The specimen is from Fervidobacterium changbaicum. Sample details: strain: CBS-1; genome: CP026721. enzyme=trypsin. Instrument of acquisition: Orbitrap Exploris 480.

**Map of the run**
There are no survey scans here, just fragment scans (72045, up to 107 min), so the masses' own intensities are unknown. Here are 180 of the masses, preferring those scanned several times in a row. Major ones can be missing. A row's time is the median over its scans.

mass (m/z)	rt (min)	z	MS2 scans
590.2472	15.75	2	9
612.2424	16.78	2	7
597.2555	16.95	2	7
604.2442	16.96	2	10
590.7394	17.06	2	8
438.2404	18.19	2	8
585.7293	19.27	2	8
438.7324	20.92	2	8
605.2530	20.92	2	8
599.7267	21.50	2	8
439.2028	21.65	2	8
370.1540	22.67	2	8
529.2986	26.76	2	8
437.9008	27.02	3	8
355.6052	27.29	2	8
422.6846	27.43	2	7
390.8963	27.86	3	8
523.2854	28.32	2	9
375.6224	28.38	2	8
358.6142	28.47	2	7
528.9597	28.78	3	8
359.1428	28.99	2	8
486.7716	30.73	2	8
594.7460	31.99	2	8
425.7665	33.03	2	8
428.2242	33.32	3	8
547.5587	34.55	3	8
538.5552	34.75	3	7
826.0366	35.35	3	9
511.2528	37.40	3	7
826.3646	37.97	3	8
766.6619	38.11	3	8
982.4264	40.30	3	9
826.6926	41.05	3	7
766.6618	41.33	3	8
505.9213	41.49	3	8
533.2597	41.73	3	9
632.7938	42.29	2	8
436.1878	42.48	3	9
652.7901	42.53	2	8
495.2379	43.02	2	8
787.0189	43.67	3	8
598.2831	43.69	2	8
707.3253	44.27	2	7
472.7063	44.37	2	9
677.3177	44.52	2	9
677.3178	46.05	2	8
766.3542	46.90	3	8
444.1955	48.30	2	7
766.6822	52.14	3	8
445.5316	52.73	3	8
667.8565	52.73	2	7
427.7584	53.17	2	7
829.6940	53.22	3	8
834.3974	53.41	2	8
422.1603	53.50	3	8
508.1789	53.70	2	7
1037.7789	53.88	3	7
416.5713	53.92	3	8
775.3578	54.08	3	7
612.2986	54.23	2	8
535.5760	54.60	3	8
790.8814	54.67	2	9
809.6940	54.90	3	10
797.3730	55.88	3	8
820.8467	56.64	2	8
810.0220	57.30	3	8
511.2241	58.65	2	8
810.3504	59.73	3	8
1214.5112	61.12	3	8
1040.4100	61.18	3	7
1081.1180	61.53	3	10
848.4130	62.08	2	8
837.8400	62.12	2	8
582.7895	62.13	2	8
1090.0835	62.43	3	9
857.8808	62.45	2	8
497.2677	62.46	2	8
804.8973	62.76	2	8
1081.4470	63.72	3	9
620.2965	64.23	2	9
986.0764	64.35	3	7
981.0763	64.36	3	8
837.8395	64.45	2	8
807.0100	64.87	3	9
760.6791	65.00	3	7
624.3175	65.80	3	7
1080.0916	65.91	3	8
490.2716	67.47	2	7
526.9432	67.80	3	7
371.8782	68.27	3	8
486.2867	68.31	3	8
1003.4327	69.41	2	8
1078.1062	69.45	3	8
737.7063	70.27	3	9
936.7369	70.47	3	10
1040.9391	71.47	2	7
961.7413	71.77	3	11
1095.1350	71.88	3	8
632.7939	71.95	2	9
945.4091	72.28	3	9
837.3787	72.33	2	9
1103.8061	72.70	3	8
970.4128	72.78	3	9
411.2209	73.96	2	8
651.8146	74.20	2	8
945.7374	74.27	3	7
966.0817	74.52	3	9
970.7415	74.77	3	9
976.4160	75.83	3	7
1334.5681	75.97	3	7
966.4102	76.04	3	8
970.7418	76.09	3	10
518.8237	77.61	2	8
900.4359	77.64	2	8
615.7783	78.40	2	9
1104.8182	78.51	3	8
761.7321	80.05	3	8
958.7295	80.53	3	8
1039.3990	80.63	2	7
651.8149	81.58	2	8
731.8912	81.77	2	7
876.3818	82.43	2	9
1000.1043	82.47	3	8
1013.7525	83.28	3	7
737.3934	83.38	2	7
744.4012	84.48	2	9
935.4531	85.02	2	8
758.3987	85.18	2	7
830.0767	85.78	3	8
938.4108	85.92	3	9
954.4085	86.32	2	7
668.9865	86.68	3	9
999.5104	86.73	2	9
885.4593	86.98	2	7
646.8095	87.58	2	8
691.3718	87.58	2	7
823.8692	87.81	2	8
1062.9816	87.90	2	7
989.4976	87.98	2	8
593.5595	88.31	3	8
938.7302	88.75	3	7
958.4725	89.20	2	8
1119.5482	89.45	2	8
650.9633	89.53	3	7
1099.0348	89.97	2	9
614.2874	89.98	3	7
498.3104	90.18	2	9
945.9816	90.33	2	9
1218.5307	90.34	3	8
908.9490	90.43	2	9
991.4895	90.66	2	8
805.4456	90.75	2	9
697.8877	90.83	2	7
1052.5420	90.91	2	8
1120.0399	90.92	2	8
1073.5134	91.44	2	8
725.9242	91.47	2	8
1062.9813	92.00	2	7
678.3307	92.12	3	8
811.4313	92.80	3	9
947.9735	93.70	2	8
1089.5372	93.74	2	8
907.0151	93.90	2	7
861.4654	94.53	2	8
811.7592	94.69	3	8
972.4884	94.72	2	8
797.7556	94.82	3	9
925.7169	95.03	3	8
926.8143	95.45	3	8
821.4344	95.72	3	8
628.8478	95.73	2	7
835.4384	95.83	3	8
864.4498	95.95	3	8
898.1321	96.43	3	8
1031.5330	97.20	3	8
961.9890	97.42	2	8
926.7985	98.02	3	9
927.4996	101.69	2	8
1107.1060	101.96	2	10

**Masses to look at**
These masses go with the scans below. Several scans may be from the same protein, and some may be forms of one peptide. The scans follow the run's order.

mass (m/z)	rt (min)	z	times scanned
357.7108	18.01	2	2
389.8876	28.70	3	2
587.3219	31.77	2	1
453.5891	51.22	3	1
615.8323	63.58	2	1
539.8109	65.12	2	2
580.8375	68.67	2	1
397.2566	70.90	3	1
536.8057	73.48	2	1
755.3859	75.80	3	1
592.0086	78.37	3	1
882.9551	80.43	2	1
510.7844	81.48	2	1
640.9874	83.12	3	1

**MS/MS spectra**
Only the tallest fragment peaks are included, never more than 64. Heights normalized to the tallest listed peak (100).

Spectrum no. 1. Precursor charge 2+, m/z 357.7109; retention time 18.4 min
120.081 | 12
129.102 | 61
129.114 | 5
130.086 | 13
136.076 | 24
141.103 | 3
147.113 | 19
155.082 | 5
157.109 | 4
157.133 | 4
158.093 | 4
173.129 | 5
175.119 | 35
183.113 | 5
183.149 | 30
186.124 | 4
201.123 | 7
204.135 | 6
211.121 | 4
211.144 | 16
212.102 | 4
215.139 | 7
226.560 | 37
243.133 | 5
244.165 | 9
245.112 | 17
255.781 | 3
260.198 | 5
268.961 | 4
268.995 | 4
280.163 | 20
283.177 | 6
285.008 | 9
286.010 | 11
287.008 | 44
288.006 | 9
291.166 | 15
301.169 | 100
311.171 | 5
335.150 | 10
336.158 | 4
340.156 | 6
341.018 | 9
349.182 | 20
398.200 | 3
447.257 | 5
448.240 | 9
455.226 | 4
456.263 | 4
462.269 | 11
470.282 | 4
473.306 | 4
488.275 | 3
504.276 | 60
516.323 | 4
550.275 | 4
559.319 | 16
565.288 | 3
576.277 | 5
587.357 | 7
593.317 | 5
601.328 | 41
Putative peptide: LPGGVSGK, fairly confident
Protein: Large ribosomal subunit protein bL9 (rplI, A0ABX5QRL1)
Ion assignments: y1-H2O at 129.102, y1-NH3 at 130.086, y1 at 147.113, a2 at 183.149, y2-H2O at 186.124, y2 at 204.135, b2 at 211.144, PGG internal at 212.102, y3 at 291.166, y7^2 at 301.169, PGGV internal at 311.171, PGGVS internal at 398.200, y5 at 447.257, PGGVSG internal at 455.226, y6 at 504.276, y7 at 601.328

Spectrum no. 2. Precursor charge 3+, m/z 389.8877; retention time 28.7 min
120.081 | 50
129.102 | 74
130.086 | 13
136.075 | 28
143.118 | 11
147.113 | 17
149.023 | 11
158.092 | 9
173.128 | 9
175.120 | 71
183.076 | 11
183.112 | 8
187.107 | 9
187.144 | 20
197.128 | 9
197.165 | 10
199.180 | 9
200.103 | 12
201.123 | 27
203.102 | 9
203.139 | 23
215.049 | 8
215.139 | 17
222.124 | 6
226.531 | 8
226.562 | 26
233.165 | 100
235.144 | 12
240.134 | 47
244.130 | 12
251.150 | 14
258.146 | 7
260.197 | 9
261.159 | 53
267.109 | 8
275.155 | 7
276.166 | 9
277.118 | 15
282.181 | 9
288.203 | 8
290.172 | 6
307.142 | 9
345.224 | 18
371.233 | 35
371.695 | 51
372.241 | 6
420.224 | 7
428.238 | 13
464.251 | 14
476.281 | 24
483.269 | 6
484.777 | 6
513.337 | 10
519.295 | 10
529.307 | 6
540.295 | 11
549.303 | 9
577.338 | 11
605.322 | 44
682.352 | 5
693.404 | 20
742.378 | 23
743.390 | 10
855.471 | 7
Putative peptide: AQILHESITR, confident
Protein: DNA mismatch repair protein MutS (CBS1_00015, A0ABX5QPC7)
Ion assignments: y1-NH3 at 158.092, y1 at 175.120, b2-NH3 at 183.076, b2 at 200.103, y2 at 276.166, y3-H2O at 371.233, y6^2 at 371.695, y7^2 at 428.238, y4 at 476.281, y8^2 at 484.777, y9-NH3^2 at 540.295, y5 at 605.322, y6 at 742.378, y7 at 855.471

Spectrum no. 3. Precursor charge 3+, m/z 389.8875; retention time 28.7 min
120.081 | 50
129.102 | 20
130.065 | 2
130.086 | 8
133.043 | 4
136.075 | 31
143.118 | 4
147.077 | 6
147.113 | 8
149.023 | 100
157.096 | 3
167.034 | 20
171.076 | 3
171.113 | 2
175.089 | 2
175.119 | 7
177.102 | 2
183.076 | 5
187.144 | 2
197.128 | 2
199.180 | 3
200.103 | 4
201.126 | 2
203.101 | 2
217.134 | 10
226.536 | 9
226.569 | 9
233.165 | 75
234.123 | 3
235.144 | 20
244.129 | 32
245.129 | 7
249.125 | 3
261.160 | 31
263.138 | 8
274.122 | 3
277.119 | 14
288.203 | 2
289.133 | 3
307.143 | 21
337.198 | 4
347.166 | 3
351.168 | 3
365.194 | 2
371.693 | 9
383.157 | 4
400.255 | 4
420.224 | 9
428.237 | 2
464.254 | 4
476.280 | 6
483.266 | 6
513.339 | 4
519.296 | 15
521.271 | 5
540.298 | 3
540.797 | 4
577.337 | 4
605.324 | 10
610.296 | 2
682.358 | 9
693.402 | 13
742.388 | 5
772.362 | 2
The same precursor as scan 2 and at about the same time. Shared peaks include that scan's b2, y1, y4, y5, y6, y6^2 and y7^2.
Putative peptide: AQILHESITR, fairly confident
Protein: DNA mismatch repair protein MutS (CBS1_00015, A0ABX5QPC7)
Ion assignments: y1 at 175.119, b2-NH3 at 183.076, b2 at 200.103, y6^2 at 371.693, y7^2 at 428.237, y4 at 476.280, y9-NH3^2 at 540.298, y5 at 605.324, y6 at 742.388

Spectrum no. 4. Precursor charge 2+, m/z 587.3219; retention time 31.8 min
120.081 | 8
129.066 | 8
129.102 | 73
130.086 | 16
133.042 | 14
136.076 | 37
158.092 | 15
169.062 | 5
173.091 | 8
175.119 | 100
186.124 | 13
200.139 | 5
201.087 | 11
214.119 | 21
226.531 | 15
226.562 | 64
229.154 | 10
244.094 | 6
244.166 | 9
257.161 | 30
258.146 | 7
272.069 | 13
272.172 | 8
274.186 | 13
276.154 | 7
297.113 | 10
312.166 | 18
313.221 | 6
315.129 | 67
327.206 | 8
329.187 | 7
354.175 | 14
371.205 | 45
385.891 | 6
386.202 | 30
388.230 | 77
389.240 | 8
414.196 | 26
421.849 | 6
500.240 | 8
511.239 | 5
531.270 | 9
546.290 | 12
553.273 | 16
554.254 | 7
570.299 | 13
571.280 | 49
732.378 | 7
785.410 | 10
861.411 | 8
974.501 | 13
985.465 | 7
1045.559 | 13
Putative peptide: KAIEDEVLEK, fairly confident
Protein: DNA mismatch repair protein MutS (CBS1_00015, A0ABX5QPC7)
Ion assignments: y1-H2O at 129.102, y1-NH3 at 130.086, b2 at 200.139, y2-H2O at 258.146, y2 at 276.154, b3 at 313.221, y3 at 389.240, y6 at 732.378, b7 at 785.410, y7 at 861.411, y8 at 974.501, y9 at 1045.559

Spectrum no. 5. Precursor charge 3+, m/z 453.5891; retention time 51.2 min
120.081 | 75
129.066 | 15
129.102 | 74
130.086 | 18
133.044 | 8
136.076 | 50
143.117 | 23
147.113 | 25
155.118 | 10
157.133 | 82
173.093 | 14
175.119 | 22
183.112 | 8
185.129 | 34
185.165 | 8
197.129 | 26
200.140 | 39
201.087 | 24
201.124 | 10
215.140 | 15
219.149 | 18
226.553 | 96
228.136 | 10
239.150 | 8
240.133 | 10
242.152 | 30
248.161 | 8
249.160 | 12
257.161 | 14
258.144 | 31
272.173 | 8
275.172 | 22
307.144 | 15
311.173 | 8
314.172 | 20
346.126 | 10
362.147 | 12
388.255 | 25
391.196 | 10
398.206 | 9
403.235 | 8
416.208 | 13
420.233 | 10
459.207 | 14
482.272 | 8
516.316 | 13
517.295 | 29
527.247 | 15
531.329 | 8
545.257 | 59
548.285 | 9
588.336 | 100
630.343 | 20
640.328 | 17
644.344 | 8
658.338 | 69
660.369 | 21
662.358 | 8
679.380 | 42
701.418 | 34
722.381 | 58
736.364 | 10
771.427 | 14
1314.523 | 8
Putative peptide: KASEELLAELQK, confident
Protein: Large ribosomal subunit protein bL9 (rplI, A0ABX5QRL1)
Ion assignments: y1-H2O at 129.102, y1-NH3 at 130.086, y1 at 147.113, b2-NH3 at 183.112, b2 at 200.140, y2-H2O at 257.161, y2-NH3 at 258.144, y2 at 275.172, LAE internal at 314.172, SEE internal at 346.126, y3 at 388.255, b4-H2O at 398.206, b4 at 416.208, SEEL internal at 459.207, y4 at 517.295, b5-H2O at 527.247, b5 at 545.257, y5 at 588.336, a6 at 630.343, b6-H2O at 640.328, b6 at 658.338, y6 at 701.418, b7 at 771.427

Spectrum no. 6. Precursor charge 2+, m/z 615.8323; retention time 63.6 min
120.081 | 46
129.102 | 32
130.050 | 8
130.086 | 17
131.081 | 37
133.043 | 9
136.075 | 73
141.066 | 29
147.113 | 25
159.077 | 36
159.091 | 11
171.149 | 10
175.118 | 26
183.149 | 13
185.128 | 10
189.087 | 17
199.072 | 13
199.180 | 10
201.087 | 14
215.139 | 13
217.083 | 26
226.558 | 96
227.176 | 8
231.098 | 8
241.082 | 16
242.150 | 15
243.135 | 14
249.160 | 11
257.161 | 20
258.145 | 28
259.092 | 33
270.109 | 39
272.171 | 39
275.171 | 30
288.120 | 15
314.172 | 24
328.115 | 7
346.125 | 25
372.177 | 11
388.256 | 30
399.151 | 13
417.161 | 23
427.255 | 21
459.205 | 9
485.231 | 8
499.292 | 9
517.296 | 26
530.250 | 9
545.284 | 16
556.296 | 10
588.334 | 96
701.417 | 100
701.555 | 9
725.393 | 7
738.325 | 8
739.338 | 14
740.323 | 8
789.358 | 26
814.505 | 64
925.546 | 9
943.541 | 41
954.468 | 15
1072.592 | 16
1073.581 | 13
Relative to scan 5, this peptide measures about 128.10 Da lighter. Recurring here: that scan's y1, y2, y3, y4, y5 and y6. Moved by the same mass: scan 5's b4 to 288.120 (b3 here), b5 to 417.161 (b4 here), b6 to 530.250 (b5 here).
Putative peptide: ASEELLAELQK, confident
Protein: Large ribosomal subunit protein bL9 (rplI, A0ABX5QRL1)
Ion assignments: y1-H2O at 129.102, y1-NH3 at 130.086, a2 at 131.081, b2-H2O at 141.066, y1 at 147.113, b2 at 159.077, LA internal at 185.128, SE-CO internal at 189.087, SE-H2O internal at 199.072, LL-CO internal at 199.180, AE internal at 201.087, EL-CO internal at 215.139, SE internal at 217.083, LL internal at 227.176, EE-CO internal at 231.098, EE-H2O internal at 241.082, LQ internal at 242.150, EL internal at 243.135, y2-H2O at 257.161, y2-NH3 at 258.145, EE internal at 259.092, b3-H2O at 270.109, y2 at 275.171, b3 at 288.120, LAE internal at 314.172, SEE-H2O internal at 328.115, SEE internal at 346.125, EEL internal at 372.177, y3 at 388.256, b4-H2O at 399.151, b4 at 417.161, ELLA internal at 427.255, y4-H2O at 499.292, y4 at 517.296, b5 at 530.250, y5 at 588.334, y6 at 701.417, y7 at 814.505, y8-H2O at 925.546, y8 at 943.541, y9 at 1072.592

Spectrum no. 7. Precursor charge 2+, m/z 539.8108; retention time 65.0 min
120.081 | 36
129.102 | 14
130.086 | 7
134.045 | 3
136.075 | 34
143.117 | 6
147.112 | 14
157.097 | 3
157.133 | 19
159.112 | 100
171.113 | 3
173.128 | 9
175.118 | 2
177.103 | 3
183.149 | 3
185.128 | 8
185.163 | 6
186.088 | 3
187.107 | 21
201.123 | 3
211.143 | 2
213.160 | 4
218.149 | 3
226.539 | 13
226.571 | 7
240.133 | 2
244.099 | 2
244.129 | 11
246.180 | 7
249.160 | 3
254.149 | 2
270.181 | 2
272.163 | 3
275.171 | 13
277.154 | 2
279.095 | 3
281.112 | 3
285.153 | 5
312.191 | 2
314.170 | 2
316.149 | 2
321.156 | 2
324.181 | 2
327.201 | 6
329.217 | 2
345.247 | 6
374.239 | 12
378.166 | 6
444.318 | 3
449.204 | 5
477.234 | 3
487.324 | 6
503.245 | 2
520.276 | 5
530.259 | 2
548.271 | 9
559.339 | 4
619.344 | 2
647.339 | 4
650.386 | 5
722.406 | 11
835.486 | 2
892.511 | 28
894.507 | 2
Putative peptide: SVGLYDVVVK, confident
Protein: Large ribosomal subunit protein bL9 (rplI, A0ABX5QRL1)
Ion assignments: y1-H2O at 129.102, y1-NH3 at 130.086, Imm-Y at 136.075, GL-CO internal at 143.117, y1 at 147.112, VG internal at 157.097, a2 at 159.112, GL internal at 171.113, b2 at 187.107, b3 at 244.129, y2 at 246.180, LY-CO internal at 249.160, VGL internal at 270.181, LY internal at 277.154, YD internal at 279.095, DVV internal at 314.170, y3 at 345.247, YDV internal at 378.166, y4 at 444.318, GLYD internal at 449.204, YDVV internal at 477.234, b5 at 520.276, y5 at 559.339, y6 at 722.406, y7 at 835.486, y8 at 892.511

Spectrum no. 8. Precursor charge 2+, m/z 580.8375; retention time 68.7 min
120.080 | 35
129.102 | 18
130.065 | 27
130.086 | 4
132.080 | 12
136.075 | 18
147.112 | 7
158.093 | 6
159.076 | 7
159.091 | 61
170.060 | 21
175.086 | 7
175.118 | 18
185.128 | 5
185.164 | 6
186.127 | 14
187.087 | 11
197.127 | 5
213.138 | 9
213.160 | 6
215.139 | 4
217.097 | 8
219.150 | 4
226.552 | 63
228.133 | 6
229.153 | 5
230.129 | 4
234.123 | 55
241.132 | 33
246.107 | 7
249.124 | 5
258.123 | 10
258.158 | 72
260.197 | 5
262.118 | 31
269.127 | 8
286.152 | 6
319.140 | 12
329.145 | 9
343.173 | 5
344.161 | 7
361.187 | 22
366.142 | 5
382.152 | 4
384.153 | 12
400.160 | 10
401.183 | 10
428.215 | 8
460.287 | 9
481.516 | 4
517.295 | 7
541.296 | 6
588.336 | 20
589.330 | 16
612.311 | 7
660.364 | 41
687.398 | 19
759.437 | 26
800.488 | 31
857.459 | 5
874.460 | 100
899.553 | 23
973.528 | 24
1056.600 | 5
Putative peptide: NFVLVAQEIK, confident
Protein: DNA mismatch repair protein MutS (CBS1_00015, A0ABX5QPC7)
Ion assignments: Imm-F at 120.080, y1-H2O at 129.102, y1-NH3 at 130.086, y1 at 147.112, a2 at 234.123, y2 at 260.197, b2 at 262.118, AQE internal at 329.145, b3-H2O at 343.173, b3-NH3 at 344.161, b3 at 361.187, VAQE internal at 428.215, y4 at 517.295, y5 at 588.336, y6 at 687.398, y7 at 800.488, y8 at 899.553

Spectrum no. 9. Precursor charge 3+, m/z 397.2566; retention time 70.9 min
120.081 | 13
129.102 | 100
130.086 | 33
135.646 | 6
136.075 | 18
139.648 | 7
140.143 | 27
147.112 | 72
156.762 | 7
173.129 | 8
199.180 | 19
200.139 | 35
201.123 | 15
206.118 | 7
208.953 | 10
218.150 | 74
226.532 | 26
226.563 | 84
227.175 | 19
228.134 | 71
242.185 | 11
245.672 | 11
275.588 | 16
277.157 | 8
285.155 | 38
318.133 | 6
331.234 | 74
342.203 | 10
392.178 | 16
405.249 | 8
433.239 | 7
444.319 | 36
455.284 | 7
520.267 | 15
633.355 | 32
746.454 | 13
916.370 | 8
Putative peptide: IKYIDIILAK, confident
Protein: DNA mismatch repair protein MutS (CBS1_00015, A0ABX5QPC7)
Ion assignments: y1-H2O at 129.102, y1-NH3 at 130.086, Imm-Y at 136.075, y1 at 147.112, y2-H2O at 200.139, y2-NH3 at 201.123, y2 at 218.150, b2 at 242.185, y3 at 331.234, IDI internal at 342.203, YID internal at 392.178, b3 at 405.249, y4 at 444.319, IDII internal at 455.284, b5 at 633.355, b6 at 746.454

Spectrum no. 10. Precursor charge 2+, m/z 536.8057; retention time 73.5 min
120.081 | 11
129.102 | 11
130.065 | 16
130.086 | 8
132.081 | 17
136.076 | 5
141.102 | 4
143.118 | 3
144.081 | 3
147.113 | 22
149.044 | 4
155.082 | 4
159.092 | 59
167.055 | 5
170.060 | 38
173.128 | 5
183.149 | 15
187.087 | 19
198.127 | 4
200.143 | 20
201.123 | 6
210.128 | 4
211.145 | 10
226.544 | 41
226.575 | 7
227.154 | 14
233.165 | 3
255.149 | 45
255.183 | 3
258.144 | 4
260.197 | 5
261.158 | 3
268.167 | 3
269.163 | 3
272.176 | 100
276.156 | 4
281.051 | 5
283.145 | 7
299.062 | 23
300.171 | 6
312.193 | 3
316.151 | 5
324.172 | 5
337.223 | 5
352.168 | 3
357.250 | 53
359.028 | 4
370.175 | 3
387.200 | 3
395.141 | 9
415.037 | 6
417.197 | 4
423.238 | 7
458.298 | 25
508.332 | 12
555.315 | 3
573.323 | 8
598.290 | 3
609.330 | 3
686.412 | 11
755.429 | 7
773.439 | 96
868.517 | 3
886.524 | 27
Putative peptide: WISLDTPIK, confident
Protein: Large ribosomal subunit protein bL9 (rplI, A0ABX5QRL1)
Ion assignments: y1-H2O at 129.102, y1-NH3 at 130.086, y1 at 147.113, Imm-W at 159.092, IS-CO internal at 173.128, PI-CO internal at 183.149, IS internal at 201.123, PI internal at 211.145, y2 at 260.197, a2 at 272.176, b2 at 300.171, TPI internal at 312.193, SLD internal at 316.151, y3 at 357.250, b3 at 387.200, SLDT internal at 417.197, y4 at 458.298, y5-H2O at 555.315, y5 at 573.323, y6 at 686.412, y7-H2O at 755.429, y7 at 773.439, y8-H2O at 868.517, y8 at 886.524

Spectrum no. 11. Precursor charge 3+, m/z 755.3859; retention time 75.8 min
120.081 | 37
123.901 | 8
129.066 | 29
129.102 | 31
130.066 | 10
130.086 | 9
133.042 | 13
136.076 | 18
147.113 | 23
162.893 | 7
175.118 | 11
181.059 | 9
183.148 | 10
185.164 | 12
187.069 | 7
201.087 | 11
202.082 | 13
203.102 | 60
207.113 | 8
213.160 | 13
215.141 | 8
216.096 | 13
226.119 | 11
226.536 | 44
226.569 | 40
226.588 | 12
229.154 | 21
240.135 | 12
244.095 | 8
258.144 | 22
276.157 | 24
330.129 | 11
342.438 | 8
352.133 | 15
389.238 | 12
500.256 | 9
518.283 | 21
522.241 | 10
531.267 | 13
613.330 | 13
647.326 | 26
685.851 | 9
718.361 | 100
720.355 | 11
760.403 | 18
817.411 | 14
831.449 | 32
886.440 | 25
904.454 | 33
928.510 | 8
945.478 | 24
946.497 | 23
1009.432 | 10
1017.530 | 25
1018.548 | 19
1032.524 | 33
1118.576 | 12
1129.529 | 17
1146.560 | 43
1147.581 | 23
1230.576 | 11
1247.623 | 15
Putative peptide: AGEGGKLFGSLTNSNIAEEIEK, confident
Protein: Large ribosomal subunit protein bL9 (rplI, A0ABX5QRL1)
Ion assignments: Imm-F at 120.081, b2 at 129.066, y1-H2O at 129.102, y2-NH3^2 at 130.066, y1-NH3 at 130.086, y1 at 147.113, GE internal at 187.069, AE internal at 201.087, NS internal at 202.082, LT internal at 215.141, TN internal at 216.096, GEG internal at 244.095, y2-H2O at 258.144, y2 at 276.157, AEE internal at 330.129, y3 at 389.238, b6 at 500.256, y4 at 518.283, b7 at 613.330, y5 at 647.326, y6 at 718.361, b8 at 760.403, b9 at 817.411, y7 at 831.449, b10-H2O at 886.440, b10 at 904.454, y8 at 945.478, b11 at 1017.530, y9 at 1032.524, b12 at 1118.576, y10-NH3 at 1129.529, y10 at 1146.560, y11-NH3 at 1230.576, y11 at 1247.623

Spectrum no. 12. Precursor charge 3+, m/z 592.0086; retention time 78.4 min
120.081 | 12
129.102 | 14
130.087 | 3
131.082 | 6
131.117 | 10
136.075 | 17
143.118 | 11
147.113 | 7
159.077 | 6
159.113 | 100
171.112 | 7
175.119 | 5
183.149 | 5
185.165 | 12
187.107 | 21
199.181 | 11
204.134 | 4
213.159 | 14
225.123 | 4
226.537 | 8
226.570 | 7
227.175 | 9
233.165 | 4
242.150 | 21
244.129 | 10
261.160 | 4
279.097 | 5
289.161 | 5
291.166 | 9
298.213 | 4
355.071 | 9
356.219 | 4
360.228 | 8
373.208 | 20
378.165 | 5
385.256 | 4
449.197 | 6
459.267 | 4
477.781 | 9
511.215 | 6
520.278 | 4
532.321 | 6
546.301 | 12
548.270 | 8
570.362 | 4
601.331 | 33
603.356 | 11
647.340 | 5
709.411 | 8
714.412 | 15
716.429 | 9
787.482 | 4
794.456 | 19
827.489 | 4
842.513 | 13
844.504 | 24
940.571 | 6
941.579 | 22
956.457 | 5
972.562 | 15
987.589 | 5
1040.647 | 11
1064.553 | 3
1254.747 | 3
Compared with scan 7, this peptide measures about 695.40 Da heavier. Shared peaks include scan 7's b2, b3, b5 and y1. Shifted by that mass: that scan's y2 to 941.579 (y10 here), y3 to 1040.647 (y11 here), y5 to 1254.747 (y13 here).
Putative peptide: SVGLYDVVVKLPGGVSGK, confident
Protein: Large ribosomal subunit protein bL9 (rplI, A0ABX5QRL1)
Ion assignments: y1-H2O at 129.102, y1-NH3 at 130.087, Imm-Y at 136.075, GL-CO internal at 143.118, y1 at 147.113, a2 at 159.113, GL internal at 171.112, b2 at 187.107, y2 at 204.134, b3 at 244.129, YD internal at 279.097, y3 at 291.166, VVV internal at 298.213, y4-NH3 at 373.208, YDV internal at 378.165, b5 at 520.278, y12^2 at 570.362, y7 at 601.331, y14^2 at 709.411, y8 at 714.412, y16^2 at 794.456, y9 at 842.513, y10 at 941.579, y11 at 1040.647, y13 at 1254.747

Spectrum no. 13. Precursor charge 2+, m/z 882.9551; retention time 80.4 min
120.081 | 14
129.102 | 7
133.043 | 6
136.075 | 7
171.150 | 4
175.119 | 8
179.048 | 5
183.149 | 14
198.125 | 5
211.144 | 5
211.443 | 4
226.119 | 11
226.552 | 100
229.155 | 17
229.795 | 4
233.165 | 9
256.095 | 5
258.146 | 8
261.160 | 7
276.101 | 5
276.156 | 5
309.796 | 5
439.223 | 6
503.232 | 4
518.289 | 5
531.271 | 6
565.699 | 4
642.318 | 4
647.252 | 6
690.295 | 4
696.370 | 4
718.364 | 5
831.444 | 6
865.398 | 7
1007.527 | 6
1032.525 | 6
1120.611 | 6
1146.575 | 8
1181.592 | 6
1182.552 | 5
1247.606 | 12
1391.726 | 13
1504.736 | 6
Compared with scan 11, this peptide measures about 499.24 Da lighter. The peaks in common include that scan's y2, y6, y7, y9 and y10. Shifted by that mass: that scan's b8 to 261.160 (b2 here), b11 to 518.289 (b5 here).
Putative peptide: LFGSLTNSNIAEEIEK, confident
Protein: Large ribosomal subunit protein bL9 (rplI, A0ABX5QRL1)
Ion assignments: Imm-F at 120.081, y1-H2O at 129.102, a2 at 233.165, y2-H2O at 258.146, b2 at 261.160, y2 at 276.156, b5 at 518.289, y6 at 718.364, y7 at 831.444, y9 at 1032.525, y10 at 1146.575, b12 at 1247.606, y14 at 1504.736

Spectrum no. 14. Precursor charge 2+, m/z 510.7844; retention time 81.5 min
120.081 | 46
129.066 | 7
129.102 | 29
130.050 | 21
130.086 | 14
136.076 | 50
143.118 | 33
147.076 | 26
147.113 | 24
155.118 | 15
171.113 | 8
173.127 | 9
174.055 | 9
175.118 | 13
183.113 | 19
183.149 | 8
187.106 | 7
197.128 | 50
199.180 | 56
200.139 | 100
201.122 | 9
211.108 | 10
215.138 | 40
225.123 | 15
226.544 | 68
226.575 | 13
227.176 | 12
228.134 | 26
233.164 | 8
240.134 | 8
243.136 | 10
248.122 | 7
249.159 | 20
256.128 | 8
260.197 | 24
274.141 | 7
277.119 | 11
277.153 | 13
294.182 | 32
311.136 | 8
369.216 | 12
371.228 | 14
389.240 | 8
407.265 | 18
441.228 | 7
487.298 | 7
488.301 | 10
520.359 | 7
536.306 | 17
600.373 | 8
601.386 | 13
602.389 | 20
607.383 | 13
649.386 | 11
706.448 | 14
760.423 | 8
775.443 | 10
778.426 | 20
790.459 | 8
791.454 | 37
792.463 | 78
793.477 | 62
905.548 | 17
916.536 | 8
Putative peptide: EIELFELK, confident
Protein: DNA mismatch repair protein MutS (CBS1_00015, A0ABX5QPC7)
Ion assignments: Imm-F at 120.081, y1-H2O at 129.102, y1-NH3 at 130.086, y1 at 147.113, a2 at 215.138, b2-H2O at 225.123, b2 at 243.136, y2 at 260.197, y3-H2O at 371.228, y3 at 389.240, y4 at 536.306, y5 at 649.386, y6-H2O at 760.423, y6 at 778.426

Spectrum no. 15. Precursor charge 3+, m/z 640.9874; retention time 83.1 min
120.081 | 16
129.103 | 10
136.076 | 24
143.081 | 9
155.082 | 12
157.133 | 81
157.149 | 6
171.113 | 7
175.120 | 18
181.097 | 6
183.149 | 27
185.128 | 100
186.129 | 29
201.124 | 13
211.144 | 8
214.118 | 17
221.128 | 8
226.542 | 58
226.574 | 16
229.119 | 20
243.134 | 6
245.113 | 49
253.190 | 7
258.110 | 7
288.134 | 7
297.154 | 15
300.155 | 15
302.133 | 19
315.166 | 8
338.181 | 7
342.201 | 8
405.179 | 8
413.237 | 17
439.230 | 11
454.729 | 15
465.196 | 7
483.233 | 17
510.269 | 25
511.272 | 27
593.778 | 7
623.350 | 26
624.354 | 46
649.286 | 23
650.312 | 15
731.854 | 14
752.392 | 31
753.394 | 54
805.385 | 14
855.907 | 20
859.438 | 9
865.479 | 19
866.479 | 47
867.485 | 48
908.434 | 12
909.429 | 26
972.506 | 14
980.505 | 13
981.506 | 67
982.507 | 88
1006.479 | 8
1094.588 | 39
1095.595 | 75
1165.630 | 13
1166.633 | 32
Putative peptide: LPTFYIYDAYDDRLR, fairly confident
Protein: DNA mismatch repair protein MutS (CBS1_00015, A0ABX5QPC7)
Ion assignments: Imm-F at 120.081, Imm-Y at 136.076, y1 at 175.120, a2 at 183.149, b2 at 211.144, y7^2 at 454.729, y9^2 at 593.778, y10^2 at 650.312, y11^2 at 731.854, y12^2 at 805.385, y13^2 at 855.907

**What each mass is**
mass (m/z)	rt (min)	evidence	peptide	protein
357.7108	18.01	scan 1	LPGGVSGK	rplI
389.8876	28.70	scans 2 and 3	AQILHESITR	DNA mismatch repair protein MutS (A0ABX5QPC7)
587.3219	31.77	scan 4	KAIEDEVLEK	DNA mismatch repair protein MutS (A0ABX5QPC7)
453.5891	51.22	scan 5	KASEELLAELQK	rplI
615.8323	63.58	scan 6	ASEELLAELQK	rplI
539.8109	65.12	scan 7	SVGLYDVVVK	rplI
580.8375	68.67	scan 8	NFVLVAQEIK	DNA mismatch repair protein MutS (A0ABX5QPC7)
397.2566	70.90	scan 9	IKYIDIILAK	DNA mismatch repair protein MutS (A0ABX5QPC7)
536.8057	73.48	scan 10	WISLDTPIK	rplI
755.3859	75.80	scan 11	AGEGGKLFGSLTNSNIAEEIEK	rplI
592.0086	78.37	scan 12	SVGLYDVVVKLPGGVSGK	rplI
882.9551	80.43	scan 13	LFGSLTNSNIAEEIEK	rplI
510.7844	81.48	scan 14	EIELFELK	DNA mismatch repair protein MutS (A0ABX5QPC7)
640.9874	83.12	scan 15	LPTFYIYDAYDDRLR	DNA mismatch repair protein MutS (A0ABX5QPC7)

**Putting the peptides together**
- Scans 1, 5, 6, 7, 10, 11, 12 and 13: 8 peptides of Large ribosomal subunit protein bL9 (rplI, A0ABX5QRL1). These scans cover residues 63-74, 83-104 and 114-140 of its 150 residues.
- Scans 2, 3, 4, 8, 9, 14 and 15: 6 peptides of DNA mismatch repair protein MutS (CBS1_00015, A0ABX5QPC7). These scans cover residues 97-114, 146-160, 190-199 and 208-227 of its 476 residues.